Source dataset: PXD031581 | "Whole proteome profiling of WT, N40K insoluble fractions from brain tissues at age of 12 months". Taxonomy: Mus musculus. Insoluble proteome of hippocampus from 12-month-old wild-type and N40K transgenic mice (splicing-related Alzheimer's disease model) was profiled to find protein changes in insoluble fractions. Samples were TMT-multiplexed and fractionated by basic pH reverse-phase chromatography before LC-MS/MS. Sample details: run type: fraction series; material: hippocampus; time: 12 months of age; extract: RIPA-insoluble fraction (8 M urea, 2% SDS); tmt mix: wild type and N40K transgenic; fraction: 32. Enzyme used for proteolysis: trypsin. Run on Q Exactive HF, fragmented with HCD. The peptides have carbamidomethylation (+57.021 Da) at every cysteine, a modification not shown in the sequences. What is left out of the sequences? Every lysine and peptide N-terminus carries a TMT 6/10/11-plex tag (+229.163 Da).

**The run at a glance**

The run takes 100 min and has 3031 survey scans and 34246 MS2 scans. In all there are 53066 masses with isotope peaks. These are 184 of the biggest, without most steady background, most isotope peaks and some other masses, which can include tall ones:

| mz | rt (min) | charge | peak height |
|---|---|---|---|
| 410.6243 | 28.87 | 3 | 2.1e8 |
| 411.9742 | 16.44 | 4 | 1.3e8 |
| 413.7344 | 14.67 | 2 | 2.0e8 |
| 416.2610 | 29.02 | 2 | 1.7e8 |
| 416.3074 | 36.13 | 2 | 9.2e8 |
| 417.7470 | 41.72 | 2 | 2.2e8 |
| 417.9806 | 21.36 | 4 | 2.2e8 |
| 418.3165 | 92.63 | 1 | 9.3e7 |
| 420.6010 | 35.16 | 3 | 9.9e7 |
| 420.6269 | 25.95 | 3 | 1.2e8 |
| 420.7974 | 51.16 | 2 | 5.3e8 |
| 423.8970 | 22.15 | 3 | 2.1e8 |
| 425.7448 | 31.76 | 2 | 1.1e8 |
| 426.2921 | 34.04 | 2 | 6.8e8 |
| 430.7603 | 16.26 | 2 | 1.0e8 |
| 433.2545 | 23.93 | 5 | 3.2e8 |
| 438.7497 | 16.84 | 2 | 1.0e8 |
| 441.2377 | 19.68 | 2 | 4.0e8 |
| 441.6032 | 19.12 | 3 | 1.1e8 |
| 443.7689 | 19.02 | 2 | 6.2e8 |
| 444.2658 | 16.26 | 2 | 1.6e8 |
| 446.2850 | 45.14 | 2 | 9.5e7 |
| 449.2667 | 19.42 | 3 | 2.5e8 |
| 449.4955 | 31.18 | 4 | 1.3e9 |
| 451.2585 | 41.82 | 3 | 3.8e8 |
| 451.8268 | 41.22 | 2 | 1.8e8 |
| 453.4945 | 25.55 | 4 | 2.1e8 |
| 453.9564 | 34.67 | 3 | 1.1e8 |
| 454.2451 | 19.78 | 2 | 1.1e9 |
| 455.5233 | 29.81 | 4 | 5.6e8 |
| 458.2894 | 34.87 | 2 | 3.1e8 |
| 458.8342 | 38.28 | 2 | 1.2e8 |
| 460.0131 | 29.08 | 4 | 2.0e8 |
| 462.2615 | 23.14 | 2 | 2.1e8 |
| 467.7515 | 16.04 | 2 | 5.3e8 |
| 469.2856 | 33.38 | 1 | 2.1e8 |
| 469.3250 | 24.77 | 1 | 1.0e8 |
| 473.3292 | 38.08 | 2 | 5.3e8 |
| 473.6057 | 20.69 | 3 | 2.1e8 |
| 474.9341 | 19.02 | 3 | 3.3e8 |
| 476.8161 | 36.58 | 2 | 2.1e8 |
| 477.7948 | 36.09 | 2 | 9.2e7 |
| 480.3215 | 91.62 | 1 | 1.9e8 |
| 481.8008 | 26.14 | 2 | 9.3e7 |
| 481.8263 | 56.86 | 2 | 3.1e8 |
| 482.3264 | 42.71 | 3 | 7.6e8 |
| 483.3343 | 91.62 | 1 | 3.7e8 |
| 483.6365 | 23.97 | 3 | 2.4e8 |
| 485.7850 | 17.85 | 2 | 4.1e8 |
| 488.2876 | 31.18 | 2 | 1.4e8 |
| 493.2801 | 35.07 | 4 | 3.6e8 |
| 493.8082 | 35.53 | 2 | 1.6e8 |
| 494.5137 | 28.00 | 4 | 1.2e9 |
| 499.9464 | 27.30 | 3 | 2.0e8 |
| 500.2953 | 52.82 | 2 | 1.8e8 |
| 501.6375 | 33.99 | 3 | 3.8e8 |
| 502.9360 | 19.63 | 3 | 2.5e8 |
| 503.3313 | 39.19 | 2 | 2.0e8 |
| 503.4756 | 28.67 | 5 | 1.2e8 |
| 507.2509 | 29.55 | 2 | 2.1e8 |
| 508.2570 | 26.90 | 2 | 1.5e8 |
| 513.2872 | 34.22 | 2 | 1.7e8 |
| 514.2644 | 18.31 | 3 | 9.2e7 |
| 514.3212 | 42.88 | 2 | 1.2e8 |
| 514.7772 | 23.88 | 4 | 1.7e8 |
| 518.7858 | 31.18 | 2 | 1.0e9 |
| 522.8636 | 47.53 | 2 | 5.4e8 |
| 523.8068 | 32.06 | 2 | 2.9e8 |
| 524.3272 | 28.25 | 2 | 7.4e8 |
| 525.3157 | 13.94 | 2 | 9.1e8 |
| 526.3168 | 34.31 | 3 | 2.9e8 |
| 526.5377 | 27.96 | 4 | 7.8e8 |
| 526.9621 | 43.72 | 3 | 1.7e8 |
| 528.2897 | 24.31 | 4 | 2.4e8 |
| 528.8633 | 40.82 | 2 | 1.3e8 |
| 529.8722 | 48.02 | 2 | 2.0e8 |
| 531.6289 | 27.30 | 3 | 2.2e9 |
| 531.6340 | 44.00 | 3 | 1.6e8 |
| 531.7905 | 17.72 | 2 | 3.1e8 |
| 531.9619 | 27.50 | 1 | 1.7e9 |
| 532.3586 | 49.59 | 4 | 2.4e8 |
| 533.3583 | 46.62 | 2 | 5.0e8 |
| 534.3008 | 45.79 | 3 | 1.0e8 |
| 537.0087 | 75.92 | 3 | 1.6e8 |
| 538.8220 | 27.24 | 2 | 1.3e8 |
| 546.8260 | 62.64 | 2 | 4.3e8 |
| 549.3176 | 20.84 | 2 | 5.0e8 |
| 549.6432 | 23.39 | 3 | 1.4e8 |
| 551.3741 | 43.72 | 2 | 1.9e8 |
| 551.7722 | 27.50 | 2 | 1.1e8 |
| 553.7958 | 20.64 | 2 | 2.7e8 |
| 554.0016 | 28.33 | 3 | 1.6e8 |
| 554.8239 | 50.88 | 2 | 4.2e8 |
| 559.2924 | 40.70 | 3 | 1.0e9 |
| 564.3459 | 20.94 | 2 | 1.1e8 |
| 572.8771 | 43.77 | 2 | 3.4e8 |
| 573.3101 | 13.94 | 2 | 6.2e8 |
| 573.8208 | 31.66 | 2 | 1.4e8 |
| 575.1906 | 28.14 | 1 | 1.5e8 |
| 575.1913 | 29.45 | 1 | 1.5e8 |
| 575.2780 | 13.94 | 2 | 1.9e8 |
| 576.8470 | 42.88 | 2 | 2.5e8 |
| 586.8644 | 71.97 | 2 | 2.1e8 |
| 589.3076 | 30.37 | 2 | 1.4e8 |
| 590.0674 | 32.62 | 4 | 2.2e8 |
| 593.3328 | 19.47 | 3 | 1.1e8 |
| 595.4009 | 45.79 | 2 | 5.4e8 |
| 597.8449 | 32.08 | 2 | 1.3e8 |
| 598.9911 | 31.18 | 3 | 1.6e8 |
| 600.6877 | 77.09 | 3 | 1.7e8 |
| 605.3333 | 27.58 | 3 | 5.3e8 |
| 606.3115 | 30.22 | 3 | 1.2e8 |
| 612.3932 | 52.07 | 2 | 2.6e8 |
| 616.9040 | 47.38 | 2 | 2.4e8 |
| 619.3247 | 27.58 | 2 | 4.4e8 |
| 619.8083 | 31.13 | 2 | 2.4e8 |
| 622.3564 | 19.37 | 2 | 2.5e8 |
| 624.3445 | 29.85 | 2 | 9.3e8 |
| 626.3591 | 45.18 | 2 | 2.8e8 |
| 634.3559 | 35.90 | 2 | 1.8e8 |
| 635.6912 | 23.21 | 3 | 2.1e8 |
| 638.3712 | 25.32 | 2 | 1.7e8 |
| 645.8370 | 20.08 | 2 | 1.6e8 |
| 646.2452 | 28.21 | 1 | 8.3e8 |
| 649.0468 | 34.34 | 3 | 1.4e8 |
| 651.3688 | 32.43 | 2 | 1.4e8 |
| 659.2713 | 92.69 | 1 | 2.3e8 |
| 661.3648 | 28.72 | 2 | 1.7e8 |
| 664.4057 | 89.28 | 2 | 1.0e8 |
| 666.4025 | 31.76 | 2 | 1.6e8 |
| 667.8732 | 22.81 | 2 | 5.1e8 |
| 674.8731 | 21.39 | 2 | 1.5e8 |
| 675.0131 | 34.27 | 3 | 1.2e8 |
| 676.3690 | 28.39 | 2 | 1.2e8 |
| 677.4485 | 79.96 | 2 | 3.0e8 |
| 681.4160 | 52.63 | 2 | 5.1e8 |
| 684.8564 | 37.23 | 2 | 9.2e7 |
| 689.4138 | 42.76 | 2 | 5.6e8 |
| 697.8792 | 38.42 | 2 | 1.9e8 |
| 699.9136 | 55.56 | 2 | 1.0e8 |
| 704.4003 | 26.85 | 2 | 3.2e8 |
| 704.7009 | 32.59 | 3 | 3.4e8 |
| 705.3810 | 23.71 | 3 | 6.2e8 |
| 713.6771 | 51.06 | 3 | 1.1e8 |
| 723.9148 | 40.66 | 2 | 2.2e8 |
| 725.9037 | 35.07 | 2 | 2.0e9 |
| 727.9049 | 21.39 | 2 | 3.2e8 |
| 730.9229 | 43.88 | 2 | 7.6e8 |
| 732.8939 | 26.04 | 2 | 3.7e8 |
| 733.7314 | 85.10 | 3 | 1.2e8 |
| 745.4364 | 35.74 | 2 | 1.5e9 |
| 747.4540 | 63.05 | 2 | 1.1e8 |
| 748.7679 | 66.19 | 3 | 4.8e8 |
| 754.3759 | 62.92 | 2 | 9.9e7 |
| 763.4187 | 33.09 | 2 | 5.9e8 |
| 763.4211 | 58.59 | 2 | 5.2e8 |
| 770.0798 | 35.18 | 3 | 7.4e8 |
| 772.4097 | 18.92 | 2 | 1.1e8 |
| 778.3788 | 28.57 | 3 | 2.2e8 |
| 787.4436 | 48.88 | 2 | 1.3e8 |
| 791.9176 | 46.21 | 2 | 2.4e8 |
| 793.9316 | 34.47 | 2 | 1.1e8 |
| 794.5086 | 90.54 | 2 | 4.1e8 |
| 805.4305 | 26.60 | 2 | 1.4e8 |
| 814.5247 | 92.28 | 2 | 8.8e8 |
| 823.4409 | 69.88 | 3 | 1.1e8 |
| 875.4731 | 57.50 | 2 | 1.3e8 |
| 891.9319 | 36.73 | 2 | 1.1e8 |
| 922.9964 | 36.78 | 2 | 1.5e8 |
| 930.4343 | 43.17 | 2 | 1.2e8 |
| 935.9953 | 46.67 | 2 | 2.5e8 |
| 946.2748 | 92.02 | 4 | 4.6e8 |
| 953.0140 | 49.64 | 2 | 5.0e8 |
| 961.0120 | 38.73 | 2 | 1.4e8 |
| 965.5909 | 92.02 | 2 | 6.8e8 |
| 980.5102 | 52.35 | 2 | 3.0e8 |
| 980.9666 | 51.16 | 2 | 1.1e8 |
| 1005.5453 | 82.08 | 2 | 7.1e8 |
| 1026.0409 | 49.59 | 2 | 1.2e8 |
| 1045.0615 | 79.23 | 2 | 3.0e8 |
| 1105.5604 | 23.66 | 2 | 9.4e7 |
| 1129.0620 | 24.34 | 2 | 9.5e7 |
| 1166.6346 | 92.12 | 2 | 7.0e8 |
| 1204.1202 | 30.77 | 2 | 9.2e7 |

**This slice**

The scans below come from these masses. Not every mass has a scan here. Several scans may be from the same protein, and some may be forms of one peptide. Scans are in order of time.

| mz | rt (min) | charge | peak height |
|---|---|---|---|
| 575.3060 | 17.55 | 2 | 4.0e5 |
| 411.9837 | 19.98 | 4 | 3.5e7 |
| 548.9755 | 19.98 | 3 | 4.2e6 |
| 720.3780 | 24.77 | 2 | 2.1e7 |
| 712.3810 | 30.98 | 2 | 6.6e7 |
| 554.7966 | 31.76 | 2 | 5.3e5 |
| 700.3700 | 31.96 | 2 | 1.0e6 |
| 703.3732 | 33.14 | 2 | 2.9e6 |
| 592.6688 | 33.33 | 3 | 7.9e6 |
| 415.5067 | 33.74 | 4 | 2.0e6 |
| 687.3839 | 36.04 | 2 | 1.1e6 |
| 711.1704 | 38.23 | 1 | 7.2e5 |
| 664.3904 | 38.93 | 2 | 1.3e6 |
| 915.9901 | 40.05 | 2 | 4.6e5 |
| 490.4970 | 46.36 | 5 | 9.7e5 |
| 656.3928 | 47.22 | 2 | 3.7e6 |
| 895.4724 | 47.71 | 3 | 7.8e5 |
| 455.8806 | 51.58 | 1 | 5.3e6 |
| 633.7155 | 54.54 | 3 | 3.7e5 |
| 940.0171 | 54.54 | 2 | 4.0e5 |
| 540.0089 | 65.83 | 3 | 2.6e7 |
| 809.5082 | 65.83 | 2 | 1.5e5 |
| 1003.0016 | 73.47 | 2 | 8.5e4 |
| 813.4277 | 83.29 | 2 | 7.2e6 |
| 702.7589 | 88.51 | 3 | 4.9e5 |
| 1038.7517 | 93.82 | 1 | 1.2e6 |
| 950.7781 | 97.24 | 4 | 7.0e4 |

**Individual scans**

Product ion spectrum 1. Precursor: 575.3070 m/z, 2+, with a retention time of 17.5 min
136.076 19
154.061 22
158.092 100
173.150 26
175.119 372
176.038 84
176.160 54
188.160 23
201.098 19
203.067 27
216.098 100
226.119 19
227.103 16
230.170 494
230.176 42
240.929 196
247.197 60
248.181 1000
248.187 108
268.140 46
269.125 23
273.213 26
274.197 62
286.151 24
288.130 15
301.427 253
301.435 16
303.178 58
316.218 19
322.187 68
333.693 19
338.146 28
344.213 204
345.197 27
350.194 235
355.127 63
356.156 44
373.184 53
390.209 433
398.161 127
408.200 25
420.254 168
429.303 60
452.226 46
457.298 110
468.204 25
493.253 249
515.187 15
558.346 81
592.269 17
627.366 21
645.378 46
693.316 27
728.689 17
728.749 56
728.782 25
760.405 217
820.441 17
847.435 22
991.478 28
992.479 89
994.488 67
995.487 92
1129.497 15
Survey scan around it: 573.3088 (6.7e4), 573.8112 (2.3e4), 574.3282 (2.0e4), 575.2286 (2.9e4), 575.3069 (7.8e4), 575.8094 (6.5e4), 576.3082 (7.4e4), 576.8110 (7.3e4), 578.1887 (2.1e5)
Identified fragments: [(175.12, "y1+"), (303.18, "y2+"), (390.21, "y3+"), (592.27, "y5+"), (693.32, "y6+"), (344.21, "b1+"), (457.30, "b2+"), (558.35, "b3+"), (645.38, "b4+"), (760.41, "b5+"), (847.44, "b6+"), (158.09, "y1-NH3+"), (286.15, "y2-NH3+"), (373.18, "y3-NH3+"), (627.37, "b4-H2O+"), (316.22, "a1+"), (429.30, "a2+"), (230.17, "tag ion")]
Hits: {"NLTSDSQR": 0.99}
From: Intraflagellar transport protein 74 homolog (Ift74, Q8BKE9)

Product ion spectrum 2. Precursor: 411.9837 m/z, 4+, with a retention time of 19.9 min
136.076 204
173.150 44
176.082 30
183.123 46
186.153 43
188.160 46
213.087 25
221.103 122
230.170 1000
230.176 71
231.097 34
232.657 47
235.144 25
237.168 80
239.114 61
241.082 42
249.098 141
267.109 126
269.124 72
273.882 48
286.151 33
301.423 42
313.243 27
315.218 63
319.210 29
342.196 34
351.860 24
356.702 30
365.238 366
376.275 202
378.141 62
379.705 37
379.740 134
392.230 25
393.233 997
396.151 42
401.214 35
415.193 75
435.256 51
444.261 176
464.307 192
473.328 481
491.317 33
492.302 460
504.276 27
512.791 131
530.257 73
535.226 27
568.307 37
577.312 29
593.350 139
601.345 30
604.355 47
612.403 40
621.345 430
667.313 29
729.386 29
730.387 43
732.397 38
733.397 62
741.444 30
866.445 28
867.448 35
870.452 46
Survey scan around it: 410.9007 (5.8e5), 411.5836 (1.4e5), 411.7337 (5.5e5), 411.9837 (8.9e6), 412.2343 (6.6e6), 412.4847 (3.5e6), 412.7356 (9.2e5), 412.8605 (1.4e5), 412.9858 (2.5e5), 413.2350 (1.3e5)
Identified fragments: [(376.28, "y1+"), (473.33, "y2+"), (237.17, "y2++"), (315.22, "y3++"), (379.74, "y4++"), (444.26, "y5++"), (512.79, "y6++"), (342.20, "y6+++"), (577.31, "y7++"), (393.23, "b1+"), (492.30, "b2+"), (621.35, "b3+"), (379.71, "b4++"), (612.40, "y3-NH3+"), (741.44, "y4-NH3+"), (435.26, "y5-H2O++"), (504.28, "y6-NH3++"), (568.31, "y7-H2O++"), (365.24, "a1+"), (464.31, "a2+"), (593.35, "a3+"), (239.11, "int EH-CO"), (249.10, "int EH-H2O"), (267.11, "int EH"), (286.15, "int ER"), (378.14, "int EHE-H2O"), (396.15, "int EHE"), (415.19, "int EER"), (136.08, "immonium Y"), (230.17, "tag ion")]
Hits: {"YVEHEERPK": 0.99}
From: Heat shock 70 kDa protein 4L (Hspa4l, P48722)

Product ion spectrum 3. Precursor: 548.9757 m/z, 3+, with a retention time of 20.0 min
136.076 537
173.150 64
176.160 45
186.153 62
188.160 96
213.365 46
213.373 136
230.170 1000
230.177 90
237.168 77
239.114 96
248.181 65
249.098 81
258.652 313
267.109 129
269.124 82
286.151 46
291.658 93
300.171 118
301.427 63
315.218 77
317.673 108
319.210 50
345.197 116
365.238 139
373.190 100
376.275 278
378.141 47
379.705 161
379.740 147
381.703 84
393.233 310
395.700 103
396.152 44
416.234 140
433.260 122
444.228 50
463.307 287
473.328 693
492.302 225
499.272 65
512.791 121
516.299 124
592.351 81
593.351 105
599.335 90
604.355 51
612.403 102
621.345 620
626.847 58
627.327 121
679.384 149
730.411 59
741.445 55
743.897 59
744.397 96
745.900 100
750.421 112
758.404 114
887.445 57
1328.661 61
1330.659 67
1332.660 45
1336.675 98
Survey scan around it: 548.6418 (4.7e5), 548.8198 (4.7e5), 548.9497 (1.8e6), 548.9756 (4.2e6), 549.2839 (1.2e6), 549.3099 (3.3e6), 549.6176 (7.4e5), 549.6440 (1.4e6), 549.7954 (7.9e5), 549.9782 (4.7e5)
Same neutral mass as scan 2, at another charge and at about the same time. The peaks in common include that scan's b3+, b4++, y1+, y2+, y2++, y3++, y4++ and y6++.
Identified fragments: [(376.28, "y1+"), (473.33, "y2+"), (237.17, "y2++"), (315.22, "y3++"), (379.74, "y4++"), (512.79, "y6++"), (626.85, "y8++"), (393.23, "b1+"), (492.30, "b2+"), (621.35, "b3+"), (758.40, "b4+"), (379.71, "b4++"), (887.45, "b5+"), (444.23, "b5++"), (612.40, "y3-NH3+"), (741.45, "y4-NH3+"), (365.24, "a1+"), (593.35, "a3+"), (730.41, "a4+"), (239.11, "int EH-CO"), (249.10, "int EH-H2O"), (267.11, "int EH"), (286.15, "int ER"), (378.14, "int EHE-H2O"), (396.15, "int EHE"), (136.08, "immonium Y"), (230.17, "tag ion")]
Hits: {"YVEHEERPK": 0.99}
From: Heat shock 70 kDa protein 4L (Hspa4l, P48722)

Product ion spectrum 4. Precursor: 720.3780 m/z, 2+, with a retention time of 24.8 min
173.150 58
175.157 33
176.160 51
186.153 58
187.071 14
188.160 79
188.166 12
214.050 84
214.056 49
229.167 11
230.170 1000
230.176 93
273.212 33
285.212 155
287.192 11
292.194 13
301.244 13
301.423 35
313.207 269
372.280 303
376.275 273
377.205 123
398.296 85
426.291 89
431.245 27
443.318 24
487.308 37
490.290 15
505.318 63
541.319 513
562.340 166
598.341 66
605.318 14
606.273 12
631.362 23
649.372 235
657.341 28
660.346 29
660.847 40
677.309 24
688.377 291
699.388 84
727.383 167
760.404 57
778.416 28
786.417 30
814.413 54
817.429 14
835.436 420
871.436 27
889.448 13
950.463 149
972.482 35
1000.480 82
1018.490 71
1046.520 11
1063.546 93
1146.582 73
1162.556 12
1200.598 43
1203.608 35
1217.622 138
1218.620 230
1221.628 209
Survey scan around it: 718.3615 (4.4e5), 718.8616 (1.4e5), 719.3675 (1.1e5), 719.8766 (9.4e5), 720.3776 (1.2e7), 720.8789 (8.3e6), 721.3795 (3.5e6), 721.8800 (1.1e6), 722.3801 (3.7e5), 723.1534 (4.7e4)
Identified fragments: [(376.28, "y1+"), (505.32, "y2+"), (562.34, "y3+"), (649.37, "y4+"), (778.42, "y5+"), (835.44, "y6+"), (950.46, "y7+"), (1063.55, "y8+"), (377.21, "b1+"), (490.29, "b2+"), (605.32, "b3+"), (487.31, "y2-H2O+"), (631.36, "y4-H2O+"), (760.40, "y5-H2O+"), (817.43, "y6-H2O+"), (1046.52, "y8-NH3+"), (426.29, "b2-CH4SO+"), (541.32, "b3-CH4SO+"), (598.34, "b4-CH4SO+"), (727.38, "b5-CH4SO+"), (814.41, "b6-CH4SO+"), (871.44, "b7-CH4SO+"), (1000.48, "b8-CH4SO+"), (688.38, "p-CH4SO++"), (230.17, "tag ion")]
Hits: {"M[Oxidation]IDGESGEK": 0.99}
From: Voltage-dependent calcium channel subunit alpha-2/delta-1 (Cacna2d1, O08532)

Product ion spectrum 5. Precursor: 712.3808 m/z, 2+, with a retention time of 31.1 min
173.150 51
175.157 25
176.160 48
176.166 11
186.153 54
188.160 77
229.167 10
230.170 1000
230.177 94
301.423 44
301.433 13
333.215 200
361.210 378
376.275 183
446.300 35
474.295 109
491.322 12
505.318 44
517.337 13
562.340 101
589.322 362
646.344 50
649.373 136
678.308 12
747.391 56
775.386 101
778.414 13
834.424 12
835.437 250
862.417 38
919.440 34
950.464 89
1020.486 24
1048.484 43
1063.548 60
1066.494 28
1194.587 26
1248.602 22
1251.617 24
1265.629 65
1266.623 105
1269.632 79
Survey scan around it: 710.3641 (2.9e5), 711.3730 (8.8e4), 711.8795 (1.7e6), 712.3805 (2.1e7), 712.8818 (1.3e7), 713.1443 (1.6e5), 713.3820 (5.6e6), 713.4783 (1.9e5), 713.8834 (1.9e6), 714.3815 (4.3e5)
Relative to scan 4, the neutral mass is about 15.99 Da lighter. Recurring here: scan 4's y1+, y2+, y3+, y4+, y5+, y6+, y7+ and y8+. Moved by the same mass: that scan's b1+ to 361.21, b2+ to 474.30, b3+ to 589.32.
Identified fragments: [(376.28, "y1+"), (505.32, "y2+"), (562.34, "y3+"), (649.37, "y4+"), (778.41, "y5+"), (835.44, "y6+"), (950.46, "y7+"), (1063.55, "y8+"), (361.21, "b1+"), (474.30, "b2+"), (589.32, "b3+"), (646.34, "b4+"), (775.39, "b5+"), (862.42, "b6+"), (919.44, "b7+"), (1048.48, "b8+"), (333.22, "a1+"), (446.30, "a2+"), (747.39, "a5+"), (834.42, "a6+"), (1020.49, "a8+"), (230.17, "tag ion")]
Hits: {"MIDGESGEK": 0.99}
From: Voltage-dependent calcium channel subunit alpha-2/delta-1 (Cacna2d1, O08532)

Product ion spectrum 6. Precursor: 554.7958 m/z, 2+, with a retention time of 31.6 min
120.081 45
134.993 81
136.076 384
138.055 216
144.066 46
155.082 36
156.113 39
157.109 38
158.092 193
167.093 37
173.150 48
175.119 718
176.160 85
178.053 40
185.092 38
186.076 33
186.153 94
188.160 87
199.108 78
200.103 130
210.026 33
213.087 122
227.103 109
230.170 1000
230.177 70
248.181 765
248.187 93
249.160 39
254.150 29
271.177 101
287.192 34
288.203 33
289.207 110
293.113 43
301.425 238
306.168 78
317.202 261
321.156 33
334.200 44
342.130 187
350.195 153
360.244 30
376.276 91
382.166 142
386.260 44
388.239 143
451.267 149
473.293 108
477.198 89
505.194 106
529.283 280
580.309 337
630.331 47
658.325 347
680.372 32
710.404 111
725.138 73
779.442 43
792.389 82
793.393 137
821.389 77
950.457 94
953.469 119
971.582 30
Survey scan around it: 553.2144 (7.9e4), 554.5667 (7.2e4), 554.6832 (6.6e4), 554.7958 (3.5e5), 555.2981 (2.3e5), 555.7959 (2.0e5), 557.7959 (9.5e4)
Identified fragments: [(175.12, "y1+"), (288.20, "y2+"), (451.27, "y3+"), (580.31, "y4+"), (792.39, "y6+"), (317.20, "b1+"), (529.28, "b3+"), (658.33, "b4+"), (821.39, "b5+"), (157.11, "y1-H2O+"), (158.09, "y1-NH3+"), (271.18, "y2-NH3+"), (289.21, "a1+"), (386.26, "a2+"), (630.33, "a4+"), (793.39, "a5+"), (342.13, "int PDE"), (505.19, "int PDEY"), (136.08, "immonium Y"), (230.17, "tag ion")]
Hits: {"SPDEYLR": 0.95}
From: EF-hand domain-containing family member B (Efhb, Q8CDU5)

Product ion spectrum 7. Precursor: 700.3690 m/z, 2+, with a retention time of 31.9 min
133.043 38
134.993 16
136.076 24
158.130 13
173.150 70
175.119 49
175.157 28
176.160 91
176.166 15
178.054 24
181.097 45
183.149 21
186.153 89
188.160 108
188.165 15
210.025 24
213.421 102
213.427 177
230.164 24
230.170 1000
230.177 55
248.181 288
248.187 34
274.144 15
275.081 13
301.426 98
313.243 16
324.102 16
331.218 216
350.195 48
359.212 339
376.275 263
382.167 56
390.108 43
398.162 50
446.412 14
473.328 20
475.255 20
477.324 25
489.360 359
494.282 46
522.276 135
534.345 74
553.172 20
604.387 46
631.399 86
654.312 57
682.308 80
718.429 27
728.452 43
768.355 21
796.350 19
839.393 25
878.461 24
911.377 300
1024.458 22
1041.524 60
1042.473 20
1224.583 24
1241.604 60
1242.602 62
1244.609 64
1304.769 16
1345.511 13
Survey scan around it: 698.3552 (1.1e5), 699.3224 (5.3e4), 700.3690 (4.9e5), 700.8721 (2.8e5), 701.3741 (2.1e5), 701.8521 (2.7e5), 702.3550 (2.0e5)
Identified fragments: [(376.28, "y1+"), (489.36, "y2+"), (604.39, "y3+"), (718.43, "y4+"), (878.46, "y5+"), (1041.52, "y6+"), (359.21, "b1+"), (522.28, "b2+"), (682.31, "b3+"), (796.35, "b4+"), (911.38, "b5+"), (1024.46, "b6+"), (331.22, "a1+"), (494.28, "a2+"), (654.31, "a3+"), (768.36, "a4+"), (390.11, "int CND"), (553.17, "int YCND"), (133.04, "immonium C(cam)"), (136.08, "immonium Y"), (230.17, "tag ion")]
Hits: {"EYCNDLK": 0.99}
From: Voltage-dependent calcium channel subunit alpha-2/delta-1 (Cacna2d1, O08532)

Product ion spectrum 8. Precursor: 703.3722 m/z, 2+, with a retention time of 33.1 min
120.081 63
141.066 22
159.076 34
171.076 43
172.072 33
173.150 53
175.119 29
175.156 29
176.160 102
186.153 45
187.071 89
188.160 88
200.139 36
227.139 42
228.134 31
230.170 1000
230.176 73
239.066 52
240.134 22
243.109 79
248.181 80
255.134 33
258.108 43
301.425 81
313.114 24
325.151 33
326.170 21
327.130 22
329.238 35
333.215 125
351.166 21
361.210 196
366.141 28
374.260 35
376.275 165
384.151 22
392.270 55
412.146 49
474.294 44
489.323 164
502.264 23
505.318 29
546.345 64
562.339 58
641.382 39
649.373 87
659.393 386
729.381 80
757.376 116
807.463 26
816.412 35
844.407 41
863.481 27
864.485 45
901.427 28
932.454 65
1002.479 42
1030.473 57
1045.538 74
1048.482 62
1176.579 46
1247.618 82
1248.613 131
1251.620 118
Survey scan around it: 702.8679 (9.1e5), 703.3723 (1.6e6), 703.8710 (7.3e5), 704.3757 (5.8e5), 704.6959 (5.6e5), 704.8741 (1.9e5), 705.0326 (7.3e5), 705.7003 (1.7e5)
Against scan 5, the neutral mass is about 18.02 Da lighter. The peaks in common include that scan's b1+, b2+, y1+, y2+, y3+ and y4+. Shifted by that mass: that scan's b5+ to 757.38, b6+ to 844.41, b7+ to 901.43, b8+ to 1030.47, y7+ to 932.45.
Identified fragments: [(376.28, "y1+"), (505.32, "y2+"), (562.34, "y3+"), (649.37, "y4+"), (932.45, "y7+"), (1045.54, "y8+"), (361.21, "b1+"), (474.29, "b2+"), (757.38, "b5+"), (844.41, "b6+"), (901.43, "b7+"), (1030.47, "b8+"), (333.22, "a1+"), (729.38, "a5+"), (816.41, "a6+"), (1002.48, "a8+"), (230.17, "tag ion")]
Hits: {"MID[Dehydrated]GESGEK": 0.75, "MIDGE[Dehydrated]SGEK": 0.15}
From: Voltage-dependent calcium channel subunit alpha-2/delta-1 (Cacna2d1, O08532)

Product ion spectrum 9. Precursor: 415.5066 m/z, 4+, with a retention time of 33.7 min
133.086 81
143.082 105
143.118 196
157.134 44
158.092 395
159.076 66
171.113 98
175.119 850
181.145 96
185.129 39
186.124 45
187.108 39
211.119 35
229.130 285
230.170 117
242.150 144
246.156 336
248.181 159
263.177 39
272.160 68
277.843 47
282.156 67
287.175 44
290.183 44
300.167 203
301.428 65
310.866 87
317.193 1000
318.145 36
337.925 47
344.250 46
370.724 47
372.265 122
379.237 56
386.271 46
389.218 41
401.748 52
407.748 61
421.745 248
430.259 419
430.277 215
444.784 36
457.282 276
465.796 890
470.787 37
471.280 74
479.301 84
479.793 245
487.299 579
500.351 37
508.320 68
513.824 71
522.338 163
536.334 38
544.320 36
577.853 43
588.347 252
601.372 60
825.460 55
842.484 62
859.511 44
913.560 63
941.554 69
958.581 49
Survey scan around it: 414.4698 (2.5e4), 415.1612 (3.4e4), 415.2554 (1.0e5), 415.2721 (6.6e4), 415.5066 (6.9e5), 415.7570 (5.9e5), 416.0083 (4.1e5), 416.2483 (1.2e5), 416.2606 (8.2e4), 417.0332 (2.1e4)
Identified fragments: [(175.12, "y1+"), (246.16, "y2+"), (317.19, "y3+"), (430.28, "y4+"), (487.30, "y5+"), (588.35, "y6+"), (386.27, "b1+"), (401.75, "b4++"), (859.51, "b5+"), (430.26, "b5++"), (287.18, "b5+++"), (958.58, "b6+"), (479.79, "b6++"), (536.33, "b7++"), (158.09, "y1-NH3+"), (229.13, "y2-NH3+"), (300.17, "y3-NH3+"), (263.18, "b2-NH3++"), (842.48, "b5-NH3+"), (421.75, "b5-NH3++"), (941.55, "b6-NH3+"), (470.79, "b6-H2O++"), (471.28, "b6-NH3++"), (577.85, "b8-H2O++"), (143.08, "int AA"), (143.12, "int GL-CO"), (157.13, "int LA-CO"), (159.08, "int TG"), (171.11, "int GL"), (185.13, "int LA"), (242.15, "int GLA"), (272.16, "int ITG"), (318.15, "int PYG"), (230.17, "tag ion")]
Hits: {"RRPYGVITGLAAR": 0.99}
From: UAP56-interacting factor (Fyttd1, Q91Z49)

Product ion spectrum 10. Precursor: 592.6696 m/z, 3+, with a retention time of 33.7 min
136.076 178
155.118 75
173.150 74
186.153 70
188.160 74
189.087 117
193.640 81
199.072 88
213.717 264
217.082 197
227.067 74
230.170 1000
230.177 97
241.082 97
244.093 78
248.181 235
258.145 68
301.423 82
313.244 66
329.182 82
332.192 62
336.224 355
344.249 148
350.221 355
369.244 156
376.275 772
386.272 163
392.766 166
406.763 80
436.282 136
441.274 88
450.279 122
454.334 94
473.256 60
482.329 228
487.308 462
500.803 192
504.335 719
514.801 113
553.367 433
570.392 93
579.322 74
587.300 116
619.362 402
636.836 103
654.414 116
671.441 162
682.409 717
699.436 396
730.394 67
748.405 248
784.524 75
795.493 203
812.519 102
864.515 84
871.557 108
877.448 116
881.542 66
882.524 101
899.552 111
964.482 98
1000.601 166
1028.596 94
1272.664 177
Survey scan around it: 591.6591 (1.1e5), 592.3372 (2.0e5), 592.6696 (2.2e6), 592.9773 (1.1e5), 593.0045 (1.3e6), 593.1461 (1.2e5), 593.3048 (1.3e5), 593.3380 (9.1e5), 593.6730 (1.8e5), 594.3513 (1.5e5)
Identified fragments: [(376.28, "y1+"), (504.34, "y2+"), (619.36, "y3+"), (748.41, "y4+"), (877.45, "y5+"), (964.48, "y6+"), (386.27, "b1+"), (193.64, "b1++"), (570.39, "b3+"), (699.44, "b4+"), (350.22, "b4++"), (812.52, "b5+"), (406.76, "b5++"), (899.55, "b6+"), (450.28, "b6++"), (1028.60, "b7+"), (514.80, "b7++"), (579.32, "b8++"), (1272.66, "b9+"), (636.84, "b9++"), (487.31, "y2-NH3+"), (730.39, "y4-H2O+"), (482.33, "b2-NH3+"), (553.37, "b3-NH3+"), (682.41, "b4-NH3+"), (795.49, "b5-NH3+"), (881.54, "b6-H2O+"), (882.52, "b6-NH3+"), (441.27, "b6-H2O++"), (671.44, "a4+"), (784.52, "a5+"), (871.56, "a6+"), (1000.60, "a7+"), (189.09, "int SE-CO"), (199.07, "int SE-H2O"), (217.08, "int SE"), (244.09, "int DQ"), (230.17, "tag ion")]
Hits: {"RIAELSEEDQK": 0.99}
From: GTP-binding protein 4 (Gtpbp4, Q99ME9)

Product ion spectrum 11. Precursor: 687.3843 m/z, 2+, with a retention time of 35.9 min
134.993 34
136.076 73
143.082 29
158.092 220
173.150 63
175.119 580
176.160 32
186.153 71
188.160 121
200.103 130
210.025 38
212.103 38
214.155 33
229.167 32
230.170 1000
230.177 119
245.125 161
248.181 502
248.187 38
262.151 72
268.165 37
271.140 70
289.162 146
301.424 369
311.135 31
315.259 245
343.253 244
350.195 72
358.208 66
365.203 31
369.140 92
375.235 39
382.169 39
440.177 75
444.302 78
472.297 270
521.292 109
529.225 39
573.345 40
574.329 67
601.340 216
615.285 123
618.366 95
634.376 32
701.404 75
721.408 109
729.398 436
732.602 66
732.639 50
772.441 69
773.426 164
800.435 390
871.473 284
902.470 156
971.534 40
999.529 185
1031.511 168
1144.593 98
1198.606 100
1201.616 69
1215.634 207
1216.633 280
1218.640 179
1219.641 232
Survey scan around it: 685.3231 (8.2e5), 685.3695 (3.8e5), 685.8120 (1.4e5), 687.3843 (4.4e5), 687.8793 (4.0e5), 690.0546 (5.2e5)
Identified fragments: [(175.12, "y1+"), (262.15, "y2+"), (375.24, "y3+"), (574.33, "y5+"), (773.43, "y7+"), (902.47, "y8+"), (1031.51, "y9+"), (343.25, "b1+"), (472.30, "b2+"), (601.34, "b3+"), (729.40, "b4+"), (800.44, "b5+"), (871.47, "b6+"), (999.53, "b7+"), (158.09, "y1-NH3+"), (245.13, "y2-NH3+"), (358.21, "y3-NH3+"), (315.26, "a1+"), (444.30, "a2+"), (573.35, "a3+"), (701.40, "a4+"), (772.44, "a5+"), (971.53, "a7+"), (143.08, "int AA"), (200.10, "int QA"), (271.14, "int QAA"), (230.17, "tag ion")]
Hits: {"LEEQAAQLSR": 0.99}
From: E3 ubiquitin-protein ligase TRIM41 (Trim41, Q5NCC3)

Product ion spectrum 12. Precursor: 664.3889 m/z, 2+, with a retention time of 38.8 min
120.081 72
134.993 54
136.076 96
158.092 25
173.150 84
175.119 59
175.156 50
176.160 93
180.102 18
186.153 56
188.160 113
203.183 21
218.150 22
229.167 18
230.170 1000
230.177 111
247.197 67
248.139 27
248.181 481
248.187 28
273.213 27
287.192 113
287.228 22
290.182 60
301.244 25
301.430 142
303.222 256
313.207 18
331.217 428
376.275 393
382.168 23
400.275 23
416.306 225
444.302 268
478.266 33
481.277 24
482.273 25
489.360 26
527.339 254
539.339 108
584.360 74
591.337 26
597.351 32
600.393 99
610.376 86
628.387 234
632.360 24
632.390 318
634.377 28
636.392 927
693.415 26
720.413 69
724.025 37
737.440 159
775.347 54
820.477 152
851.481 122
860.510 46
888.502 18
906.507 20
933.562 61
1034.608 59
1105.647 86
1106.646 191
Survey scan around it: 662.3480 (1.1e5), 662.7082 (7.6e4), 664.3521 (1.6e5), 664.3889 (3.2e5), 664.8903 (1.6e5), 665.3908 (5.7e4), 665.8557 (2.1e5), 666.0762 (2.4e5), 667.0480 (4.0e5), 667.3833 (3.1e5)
Identified fragments: [(376.28, "y1+"), (539.34, "y2+"), (636.39, "y3+"), (737.44, "y4+"), (331.22, "b1+"), (444.30, "b2+"), (591.34, "b3+"), (720.41, "y4-NH3+"), (820.48, "y5-CH4SO+"), (933.56, "y6-CH4SO+"), (527.34, "b3-CH4SO+"), (628.39, "b4-CH4SO+"), (888.50, "b6-CH4SO+"), (303.22, "a1+"), (416.31, "a2+"), (632.39, "p-CH4SO++"), (136.08, "immonium Y"), (230.17, "tag ion")]
Hits: {"TLM[Oxidation]TPYK": 0.99}
From: NMDA receptor synaptonuclear signaling and neuronal migration factor (Nsmf, Q99NF2)

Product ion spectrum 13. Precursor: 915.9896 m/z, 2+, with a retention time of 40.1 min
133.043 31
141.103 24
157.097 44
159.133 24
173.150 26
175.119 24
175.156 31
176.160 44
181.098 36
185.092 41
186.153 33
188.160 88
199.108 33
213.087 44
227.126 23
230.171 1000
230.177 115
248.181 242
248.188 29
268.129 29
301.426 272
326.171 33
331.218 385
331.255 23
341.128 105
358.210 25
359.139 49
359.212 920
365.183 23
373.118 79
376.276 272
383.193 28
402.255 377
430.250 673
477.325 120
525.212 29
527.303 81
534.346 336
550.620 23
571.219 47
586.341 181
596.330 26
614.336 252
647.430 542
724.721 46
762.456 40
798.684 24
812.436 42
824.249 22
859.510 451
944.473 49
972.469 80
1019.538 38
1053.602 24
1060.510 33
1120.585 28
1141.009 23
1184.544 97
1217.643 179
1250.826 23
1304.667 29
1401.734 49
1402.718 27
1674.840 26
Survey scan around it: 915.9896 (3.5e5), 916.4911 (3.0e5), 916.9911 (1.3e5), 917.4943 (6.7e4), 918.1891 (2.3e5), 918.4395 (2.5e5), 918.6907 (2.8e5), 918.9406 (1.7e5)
Identified fragments: [(376.28, "y1+"), (477.33, "y2+"), (534.35, "y3+"), (647.43, "y4+"), (762.46, "y5+"), (859.51, "y6+"), (1019.54, "y7+"), (1120.59, "y8+"), (1217.64, "y9+"), (1304.67, "y10+"), (1401.73, "y11+"), (359.21, "b1+"), (430.25, "b2+"), (527.30, "b3+"), (614.34, "b4+"), (812.44, "b6+"), (972.47, "b7+"), (1184.54, "b9+"), (596.33, "b4-H2O+"), (331.22, "a1+"), (402.26, "a2+"), (586.34, "a4+"), (944.47, "a7+"), (157.10, "int PS-CO"), (181.10, "int PT-H2O"), (185.09, "int PS"), (199.11, "int PT"), (213.09, "int PD"), (326.17, "int PDL"), (341.13, "int PTC-H2O"), (359.14, "int PTC"), (373.12, "int CPD"), (383.19, "int PSPT"), (571.22, "int PTCPD"), (133.04, "immonium C(cam)"), (230.17, "tag ion")]
Hits: {"EAPSPTCPDLGTK": 0.99}
From: E3 SUMO-protein ligase CBX4 (Cbx4, O55187)

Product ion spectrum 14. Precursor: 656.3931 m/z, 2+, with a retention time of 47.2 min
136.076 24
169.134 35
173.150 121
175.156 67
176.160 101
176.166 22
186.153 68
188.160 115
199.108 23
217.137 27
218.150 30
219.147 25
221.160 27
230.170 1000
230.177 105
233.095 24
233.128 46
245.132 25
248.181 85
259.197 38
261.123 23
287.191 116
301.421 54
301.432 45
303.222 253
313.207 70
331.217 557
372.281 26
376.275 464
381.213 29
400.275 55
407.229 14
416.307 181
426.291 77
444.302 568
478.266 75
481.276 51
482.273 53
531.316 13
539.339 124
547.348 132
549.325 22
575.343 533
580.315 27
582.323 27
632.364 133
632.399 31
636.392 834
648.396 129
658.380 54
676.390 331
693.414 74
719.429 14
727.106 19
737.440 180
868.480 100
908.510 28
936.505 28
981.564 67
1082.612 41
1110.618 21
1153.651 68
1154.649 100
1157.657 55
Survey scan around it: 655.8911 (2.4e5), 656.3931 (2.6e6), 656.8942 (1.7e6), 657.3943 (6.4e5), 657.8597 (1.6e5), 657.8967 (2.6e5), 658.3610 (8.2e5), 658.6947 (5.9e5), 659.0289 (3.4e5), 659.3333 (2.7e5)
Against scan 12, the neutral mass is about 15.99 Da lighter. The peaks in common include that scan's b1+, b2+, y1+, y2+, y3+ and y4+. Shifted by that mass: that scan's b3+ to 575.34.
Identified fragments: [(376.28, "y1+"), (539.34, "y2+"), (636.39, "y3+"), (737.44, "y4+"), (868.48, "y5+"), (981.56, "y6+"), (331.22, "b1+"), (444.30, "b2+"), (575.34, "b3+"), (676.39, "b4+"), (936.51, "b6+"), (719.43, "y4-H2O+"), (426.29, "b2-H2O+"), (658.38, "b4-H2O+"), (303.22, "a1+"), (416.31, "a2+"), (547.35, "a3+"), (648.40, "a4+"), (908.51, "a6+"), (199.11, "int TP"), (217.14, "int LM-CO"), (233.10, "int MT"), (233.13, "int PY-CO"), (245.13, "int LM"), (261.12, "int PY"), (136.08, "immonium Y"), (230.17, "tag ion")]
Hits: {"TLMTPYK": 0.99}
From: NMDA receptor synaptonuclear signaling and neuronal migration factor (Nsmf, Q99NF2)

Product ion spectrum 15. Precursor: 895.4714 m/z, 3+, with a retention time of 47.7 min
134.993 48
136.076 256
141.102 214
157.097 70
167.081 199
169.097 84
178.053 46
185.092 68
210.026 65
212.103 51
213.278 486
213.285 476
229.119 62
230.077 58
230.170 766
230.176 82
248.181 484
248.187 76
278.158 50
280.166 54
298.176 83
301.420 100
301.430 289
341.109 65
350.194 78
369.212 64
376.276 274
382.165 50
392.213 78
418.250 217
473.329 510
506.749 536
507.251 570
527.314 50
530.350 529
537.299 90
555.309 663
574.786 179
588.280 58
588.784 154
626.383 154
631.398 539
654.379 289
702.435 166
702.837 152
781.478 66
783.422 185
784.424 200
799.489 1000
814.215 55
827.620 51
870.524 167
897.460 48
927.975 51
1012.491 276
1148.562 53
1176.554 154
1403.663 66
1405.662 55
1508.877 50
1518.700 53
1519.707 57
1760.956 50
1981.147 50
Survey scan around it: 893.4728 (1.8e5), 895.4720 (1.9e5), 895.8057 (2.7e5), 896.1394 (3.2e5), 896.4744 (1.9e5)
Identified fragments: [(376.28, "y1+"), (473.33, "y2+"), (530.35, "y3+"), (631.40, "y4+"), (702.44, "y5+"), (799.49, "y6+"), (870.52, "y7+"), (418.25, "b2+"), (555.31, "b3+"), (278.16, "b3++"), (654.38, "b4+"), (783.42, "b5+"), (392.21, "b5++"), (897.46, "b6+"), (1012.49, "b7+"), (506.75, "b7++"), (588.28, "b8++"), (1403.66, "b10+"), (781.48, "y6-H2O+"), (537.30, "b3-H2O+"), (527.31, "a3+"), (626.38, "a4+"), (141.10, "int AP-CO"), (157.10, "int PS-CO"), (167.08, "int PS-H2O"), (169.10, "int AP"), (185.09, "int PS"), (212.10, "int NP"), (229.12, "int VE"), (230.08, "int ND"), (280.17, "int PSL-H2O"), (298.18, "int PSL"), (369.21, "int PSLA"), (136.08, "immonium Y"), (230.17, "tag ion"), (507.25, "b7++ iso1")]
Hits: {"TSHVENDYIDNPSLAPATGPK": 0.99}
From: Protein sprouty homolog 4 (Spry4, Q9WTP2)

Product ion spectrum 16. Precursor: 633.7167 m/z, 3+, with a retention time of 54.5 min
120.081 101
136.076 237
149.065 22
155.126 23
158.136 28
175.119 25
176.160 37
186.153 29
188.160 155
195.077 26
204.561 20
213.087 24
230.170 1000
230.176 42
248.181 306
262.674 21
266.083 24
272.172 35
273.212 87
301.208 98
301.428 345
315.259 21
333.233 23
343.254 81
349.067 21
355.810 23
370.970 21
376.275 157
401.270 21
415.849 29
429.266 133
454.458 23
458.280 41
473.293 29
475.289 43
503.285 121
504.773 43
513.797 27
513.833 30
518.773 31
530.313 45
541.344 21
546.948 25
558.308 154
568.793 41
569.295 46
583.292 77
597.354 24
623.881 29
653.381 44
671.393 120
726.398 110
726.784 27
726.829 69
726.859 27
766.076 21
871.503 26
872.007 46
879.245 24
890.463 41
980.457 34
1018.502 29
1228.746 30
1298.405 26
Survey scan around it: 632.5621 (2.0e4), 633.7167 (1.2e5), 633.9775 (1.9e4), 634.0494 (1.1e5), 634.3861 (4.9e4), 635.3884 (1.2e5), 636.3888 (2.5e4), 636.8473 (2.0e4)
Identified fragments: [(376.28, "y1+"), (653.38, "y3+"), (541.34, "y5++"), (1228.75, "y6+"), (301.21, "b1+"), (429.27, "b2+"), (558.31, "b3+"), (671.39, "b4+"), (623.88, "b7++"), (473.29, "y2-NH3+"), (273.21, "a1+"), (401.27, "a2+"), (530.31, "a3+"), (120.08, "immonium F"), (136.08, "immonium Y"), (230.17, "tag ion")]
Hits: {"AQEIFAKYNK": 0.95}
From: Voltage-dependent calcium channel subunit alpha-2/delta-1 (Cacna2d1, O08532)

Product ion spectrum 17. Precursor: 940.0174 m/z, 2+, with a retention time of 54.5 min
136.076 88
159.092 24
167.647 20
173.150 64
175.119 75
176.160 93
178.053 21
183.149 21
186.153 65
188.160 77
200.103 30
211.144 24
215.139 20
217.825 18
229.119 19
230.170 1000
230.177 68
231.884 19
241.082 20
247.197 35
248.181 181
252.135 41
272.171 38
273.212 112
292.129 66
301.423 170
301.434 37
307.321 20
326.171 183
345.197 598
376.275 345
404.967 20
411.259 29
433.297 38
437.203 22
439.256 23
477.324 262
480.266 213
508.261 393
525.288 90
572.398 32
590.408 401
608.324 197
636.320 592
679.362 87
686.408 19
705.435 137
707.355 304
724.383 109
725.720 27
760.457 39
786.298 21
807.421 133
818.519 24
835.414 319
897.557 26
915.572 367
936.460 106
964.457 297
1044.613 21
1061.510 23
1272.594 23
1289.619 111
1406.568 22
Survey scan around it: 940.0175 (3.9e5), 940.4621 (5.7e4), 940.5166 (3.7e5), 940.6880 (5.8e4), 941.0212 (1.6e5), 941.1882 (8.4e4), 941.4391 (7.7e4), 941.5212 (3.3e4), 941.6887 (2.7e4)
Identified fragments: [(376.28, "y1+"), (477.32, "y2+"), (590.41, "y3+"), (705.44, "y4+"), (818.52, "y5+"), (915.57, "y6+"), (1044.61, "y7+"), (345.20, "b1+"), (508.26, "b2+"), (636.32, "b3+"), (707.36, "b4+"), (835.41, "b5+"), (964.46, "b6+"), (1061.51, "b7+"), (1289.62, "b9+"), (572.40, "y3-H2O+"), (897.56, "y6-H2O+"), (1272.59, "b9-NH3+"), (480.27, "a2+"), (608.32, "a3+"), (679.36, "a4+"), (807.42, "a5+"), (936.46, "a6+"), (183.15, "int PL-CO"), (200.10, "int QA"), (211.14, "int PL"), (215.14, "int LT"), (229.12, "int LD"), (292.13, "int YQ"), (326.17, "int PLD"), (439.26, "int PLDL"), (136.08, "immonium Y"), (230.17, "tag ion")]
Hits: {"DYQAQEPLDLTK": 0.99}
From: Cordon-bleu protein-like 1 (Cobll1, Q3UMF0)

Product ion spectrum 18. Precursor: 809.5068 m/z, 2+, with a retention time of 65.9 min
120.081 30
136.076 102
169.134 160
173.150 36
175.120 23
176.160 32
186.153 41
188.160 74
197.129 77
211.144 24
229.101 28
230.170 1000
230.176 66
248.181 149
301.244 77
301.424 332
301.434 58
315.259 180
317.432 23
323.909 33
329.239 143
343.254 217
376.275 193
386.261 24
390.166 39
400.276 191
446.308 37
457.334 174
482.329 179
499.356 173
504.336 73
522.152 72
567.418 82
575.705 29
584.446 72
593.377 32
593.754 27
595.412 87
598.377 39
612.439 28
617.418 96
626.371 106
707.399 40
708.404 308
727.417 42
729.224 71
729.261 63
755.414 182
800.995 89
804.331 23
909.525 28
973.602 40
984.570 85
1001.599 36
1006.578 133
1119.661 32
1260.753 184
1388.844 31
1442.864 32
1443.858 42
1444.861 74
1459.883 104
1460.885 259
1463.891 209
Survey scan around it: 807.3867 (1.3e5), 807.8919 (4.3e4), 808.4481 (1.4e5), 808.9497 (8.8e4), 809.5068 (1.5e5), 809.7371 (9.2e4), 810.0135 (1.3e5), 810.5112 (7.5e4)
Identified fragments: [(376.28, "y1+"), (504.34, "y2+"), (617.42, "y3+"), (909.53, "y5+"), (1006.58, "y6+"), (1119.66, "y7+"), (343.25, "b1+"), (499.36, "b2+"), (612.44, "b3+"), (1001.60, "b6+"), (482.33, "b2-NH3+"), (595.41, "b3-NH3+"), (984.57, "b6-NH3+"), (315.26, "a1+"), (584.45, "a3+"), (973.60, "a6+"), (801.00, "p-NH3++"), (390.17, "int PYE"), (136.08, "immonium Y"), (230.17, "tag ion")]
Hits: {"IRLPYELQK": 0.99}
From: Heat shock 70 kDa protein 4L (Hspa4l, P48722)

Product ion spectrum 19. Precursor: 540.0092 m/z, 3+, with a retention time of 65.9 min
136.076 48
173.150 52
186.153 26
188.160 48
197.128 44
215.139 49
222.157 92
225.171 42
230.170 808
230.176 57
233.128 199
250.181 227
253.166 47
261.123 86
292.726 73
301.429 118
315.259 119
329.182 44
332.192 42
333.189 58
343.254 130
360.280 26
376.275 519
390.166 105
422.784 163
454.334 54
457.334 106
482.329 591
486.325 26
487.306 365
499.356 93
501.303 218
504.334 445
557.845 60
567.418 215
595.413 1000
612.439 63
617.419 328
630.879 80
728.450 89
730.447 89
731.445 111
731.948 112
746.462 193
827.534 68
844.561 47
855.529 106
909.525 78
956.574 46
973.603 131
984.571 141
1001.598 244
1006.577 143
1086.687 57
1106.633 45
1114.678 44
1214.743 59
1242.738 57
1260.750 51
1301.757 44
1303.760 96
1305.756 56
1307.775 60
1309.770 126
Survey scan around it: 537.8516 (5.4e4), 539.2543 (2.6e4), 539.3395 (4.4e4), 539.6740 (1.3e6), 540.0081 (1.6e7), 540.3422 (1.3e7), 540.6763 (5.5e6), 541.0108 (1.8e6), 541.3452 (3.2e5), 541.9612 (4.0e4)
The same neutral mass as scan 18, in a different charge state and at about the same time. Shared peaks include that scan's b2+, b3+, b6+, y1+, y2+, y3+, y5+ and y6+.
Identified fragments: [(376.28, "y1+"), (504.33, "y2+"), (617.42, "y3+"), (746.46, "y4+"), (909.53, "y5+"), (1006.58, "y6+"), (343.25, "b1+"), (499.36, "b2+"), (250.18, "b2++"), (612.44, "b3+"), (1001.60, "b6+"), (501.30, "b6++"), (1114.68, "b7+"), (557.85, "b7++"), (1242.74, "b8+"), (486.33, "y2-H2O+"), (487.31, "y2-NH3+"), (728.45, "y4-H2O+"), (482.33, "b2-NH3+"), (595.41, "b3-NH3+"), (855.53, "b5-NH3+"), (984.57, "b6-NH3+"), (315.26, "a1+"), (973.60, "a6+"), (1086.69, "a7+"), (1214.74, "a8+"), (233.13, "int PY-CO"), (261.12, "int PY"), (390.17, "int PYE"), (136.08, "immonium Y"), (230.17, "tag ion")]
Hits: {"IRLPYELQK": 0.99}
From: Heat shock 70 kDa protein 4L (Hspa4l, P48722)

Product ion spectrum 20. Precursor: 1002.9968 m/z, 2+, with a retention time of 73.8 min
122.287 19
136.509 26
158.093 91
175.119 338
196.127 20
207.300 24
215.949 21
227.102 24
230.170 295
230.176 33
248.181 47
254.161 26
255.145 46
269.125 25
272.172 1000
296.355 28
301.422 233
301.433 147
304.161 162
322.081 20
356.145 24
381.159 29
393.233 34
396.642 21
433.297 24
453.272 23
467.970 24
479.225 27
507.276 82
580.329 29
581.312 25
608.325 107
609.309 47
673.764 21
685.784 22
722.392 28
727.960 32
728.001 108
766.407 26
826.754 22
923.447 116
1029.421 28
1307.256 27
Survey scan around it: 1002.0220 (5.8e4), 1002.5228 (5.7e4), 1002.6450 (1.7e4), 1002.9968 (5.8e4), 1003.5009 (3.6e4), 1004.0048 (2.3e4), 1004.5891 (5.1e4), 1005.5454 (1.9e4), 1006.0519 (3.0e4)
Identified fragments: [(175.12, "y1+"), (272.17, "y2+"), (393.23, "b1+"), (507.28, "b2+"), (608.33, "b3+"), (923.45, "b5+"), (158.09, "y1-NH3+"), (254.16, "y2-H2O+"), (255.15, "y2-NH3+"), (580.33, "a3+"), (227.10, "int EP"), (356.15, "int EPE"), (230.17, "tag ion")]
Hits: {"YNTWEPEENILDPR": 0.80}
From: E3 SUMO-protein ligase CBX4 (Cbx4, O55187), if the peptide is right

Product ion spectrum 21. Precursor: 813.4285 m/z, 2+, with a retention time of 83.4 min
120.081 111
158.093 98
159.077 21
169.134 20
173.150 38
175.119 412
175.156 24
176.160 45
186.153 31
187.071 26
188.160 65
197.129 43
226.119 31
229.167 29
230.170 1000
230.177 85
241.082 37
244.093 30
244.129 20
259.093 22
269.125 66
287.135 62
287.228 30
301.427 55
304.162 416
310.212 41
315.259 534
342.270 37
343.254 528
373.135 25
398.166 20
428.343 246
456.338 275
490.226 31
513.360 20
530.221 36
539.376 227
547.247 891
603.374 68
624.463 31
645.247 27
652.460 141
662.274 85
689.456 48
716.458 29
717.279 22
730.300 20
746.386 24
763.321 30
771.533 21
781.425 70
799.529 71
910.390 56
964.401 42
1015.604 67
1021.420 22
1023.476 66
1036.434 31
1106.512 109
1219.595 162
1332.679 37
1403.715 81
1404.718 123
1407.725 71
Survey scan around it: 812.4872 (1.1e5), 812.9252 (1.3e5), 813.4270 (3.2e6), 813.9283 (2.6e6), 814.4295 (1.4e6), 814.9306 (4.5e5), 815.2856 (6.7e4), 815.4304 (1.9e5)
Identified fragments: [(175.12, "y1+"), (304.16, "y2+"), (490.23, "y4+"), (547.25, "y5+"), (662.27, "y6+"), (763.32, "y7+"), (910.39, "y8+"), (1023.48, "y9+"), (343.25, "b1+"), (456.34, "b2+"), (603.37, "b3+"), (716.46, "b4+"), (158.09, "y1-NH3+"), (287.14, "y2-NH3+"), (530.22, "y5-NH3+"), (645.25, "y6-NH3+"), (1106.51, "y10-CH4SO+"), (1219.60, "y11-CH4SO+"), (539.38, "b3-CH4SO+"), (652.46, "b4-CH4SO+"), (799.53, "b5-CH4SO+"), (1015.60, "b7-CH4SO+"), (315.26, "a1+"), (428.34, "a2+"), (781.43, "p-CH4SO++"), (159.08, "int GE-CO"), (187.07, "int GE"), (241.08, "int EE-H2O"), (244.09, "int GGE"), (259.09, "int EE"), (373.14, "int GGEE"), (120.08, "immonium F"), (230.17, "tag ion")]
Hits: {"IIM[Oxidation]LFTDGGEER": 0.99}
From: Voltage-dependent calcium channel subunit alpha-2/delta-1 (Cacna2d1, O08532)

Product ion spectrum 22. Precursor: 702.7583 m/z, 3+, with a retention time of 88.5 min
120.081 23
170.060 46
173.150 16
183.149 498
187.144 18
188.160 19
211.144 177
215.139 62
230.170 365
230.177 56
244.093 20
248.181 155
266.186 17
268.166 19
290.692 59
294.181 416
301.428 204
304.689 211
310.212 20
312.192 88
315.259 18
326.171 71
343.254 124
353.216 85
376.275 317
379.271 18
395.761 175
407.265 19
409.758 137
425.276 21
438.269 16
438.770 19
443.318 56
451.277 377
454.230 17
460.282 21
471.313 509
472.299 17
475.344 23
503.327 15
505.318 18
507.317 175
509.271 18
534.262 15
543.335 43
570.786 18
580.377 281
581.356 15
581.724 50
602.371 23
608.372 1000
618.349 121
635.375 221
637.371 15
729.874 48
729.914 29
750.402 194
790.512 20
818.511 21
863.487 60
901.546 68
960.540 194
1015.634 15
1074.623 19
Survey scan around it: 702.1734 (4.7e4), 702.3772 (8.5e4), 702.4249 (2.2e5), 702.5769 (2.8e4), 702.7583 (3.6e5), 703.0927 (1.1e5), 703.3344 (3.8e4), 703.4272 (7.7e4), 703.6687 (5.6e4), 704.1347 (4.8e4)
Identified fragments: [(376.28, "y1+"), (507.32, "y2+"), (635.38, "y3+"), (750.40, "y4+"), (863.49, "y5+"), (960.54, "y6+"), (343.25, "b1+"), (471.31, "b2+"), (608.37, "b3+"), (304.69, "b3++"), (353.22, "b4++"), (818.51, "b5+"), (409.76, "b5++"), (460.28, "b6++"), (618.35, "y3-NH3+"), (901.55, "b6-H2O+"), (451.28, "b6-H2O++"), (315.26, "a1+"), (443.32, "a2+"), (580.38, "a3+"), (790.51, "a5+"), (183.15, "int PL-CO"), (187.14, "int LT-CO"), (211.14, "int PL"), (215.14, "int LT"), (244.09, "int DQ"), (294.18, "int PLT-H2O"), (312.19, "int PLT"), (326.17, "int PID"), (425.28, "int PLTI"), (454.23, "int PIDQ"), (230.17, "tag ion")]
Hits: {"LQHPLTILPIDQMK picked at isotope +1": 0.99}
From: Protein sprouty homolog 4 (Spry4, Q9WTP2)

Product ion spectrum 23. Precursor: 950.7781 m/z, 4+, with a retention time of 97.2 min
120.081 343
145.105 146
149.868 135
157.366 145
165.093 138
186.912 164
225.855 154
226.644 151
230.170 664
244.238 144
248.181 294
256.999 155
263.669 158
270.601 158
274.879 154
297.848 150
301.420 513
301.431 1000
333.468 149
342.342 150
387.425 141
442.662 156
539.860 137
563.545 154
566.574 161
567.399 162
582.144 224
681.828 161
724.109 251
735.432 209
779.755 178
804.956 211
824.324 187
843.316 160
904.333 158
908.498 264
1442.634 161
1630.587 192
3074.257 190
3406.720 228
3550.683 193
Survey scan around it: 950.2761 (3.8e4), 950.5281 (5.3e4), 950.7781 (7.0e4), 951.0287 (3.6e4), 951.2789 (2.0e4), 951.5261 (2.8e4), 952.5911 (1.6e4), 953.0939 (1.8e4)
Identified fragments: none made
Hits: unassigned

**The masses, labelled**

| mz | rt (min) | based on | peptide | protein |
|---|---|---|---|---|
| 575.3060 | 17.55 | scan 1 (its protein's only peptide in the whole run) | NLTSDSQR | Ift74 (rests on one peptide) |
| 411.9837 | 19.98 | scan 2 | YVEHEERPK | Hspa4l |
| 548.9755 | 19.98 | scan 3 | YVEHEERPK | Hspa4l |
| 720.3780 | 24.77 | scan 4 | M[Oxidation]IDGESGEK | Cacna2d1 |
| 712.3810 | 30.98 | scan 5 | MIDGESGEK | Cacna2d1 |
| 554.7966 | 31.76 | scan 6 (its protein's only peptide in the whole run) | SPDEYLR | Efhb (rests on one peptide) |
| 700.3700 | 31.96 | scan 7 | EYCNDLK | Cacna2d1 |
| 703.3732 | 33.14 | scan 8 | MID[Dehydrated]GESGEK (site uncertain) | Cacna2d1 |
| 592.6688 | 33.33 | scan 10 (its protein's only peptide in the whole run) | RIAELSEEDQK | Gtpbp4 (rests on one peptide) |
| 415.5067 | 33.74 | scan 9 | RRPYGVITGLAAR | Fyttd1 |
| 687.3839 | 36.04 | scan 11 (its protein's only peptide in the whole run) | LEEQAAQLSR | Trim41 (rests on one peptide) |
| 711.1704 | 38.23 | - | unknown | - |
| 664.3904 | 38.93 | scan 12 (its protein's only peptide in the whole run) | TLM[Oxidation]TPYK | Nsmf (rests on one peptide) |
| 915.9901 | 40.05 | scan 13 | EAPSPTCPDLGTK | Cbx4 |
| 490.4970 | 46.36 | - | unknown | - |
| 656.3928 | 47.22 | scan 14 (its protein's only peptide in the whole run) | TLMTPYK | Nsmf (rests on one peptide) |
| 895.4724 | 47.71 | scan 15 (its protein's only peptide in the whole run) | TSHVENDYIDNPSLAPATGPK | Spry4 (rests on one peptide) |
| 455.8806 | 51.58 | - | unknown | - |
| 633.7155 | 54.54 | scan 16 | AQEIFAKYNK | Cacna2d1 |
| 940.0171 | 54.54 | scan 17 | DYQAQEPLDLTK | Cobll1 |
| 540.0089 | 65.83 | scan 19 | IRLPYELQK | Hspa4l |
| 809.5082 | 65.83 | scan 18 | IRLPYELQK | Hspa4l |
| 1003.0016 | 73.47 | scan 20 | YNTWEPEENILDPR (uncertain) | Cbx4, if the peptide is right |
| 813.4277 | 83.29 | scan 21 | IIM[Oxidation]LFTDGGEER | Cacna2d1 |
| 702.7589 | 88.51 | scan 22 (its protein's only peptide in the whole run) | LQHPLTILPIDQMK picked at isotope +1 | Spry4 (rests on one peptide) |
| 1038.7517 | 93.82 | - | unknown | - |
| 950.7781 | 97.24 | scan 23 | unknown | - |

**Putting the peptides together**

- Scans 2, 3, 18 and 19: 2 peptides of Heat shock 70 kDa protein 4L (Hspa4l, P48722). These scans cover residues 85-93 and 692-700 of its 838 residues.
- Scans 4, 5, 7, 8, 16 and 21: 4 peptides of Voltage-dependent calcium channel subunit alpha-2/delta-1 (Cacna2d1, O08532). These scans cover residues 357-378, 578-586 and 665-671 of its 1103 residues.
- Scans 15 and 22: 2 peptides of Protein sprouty homolog 4 (Spry4, Q9WTP2). These scans cover residues 32-66 of its 300 residues.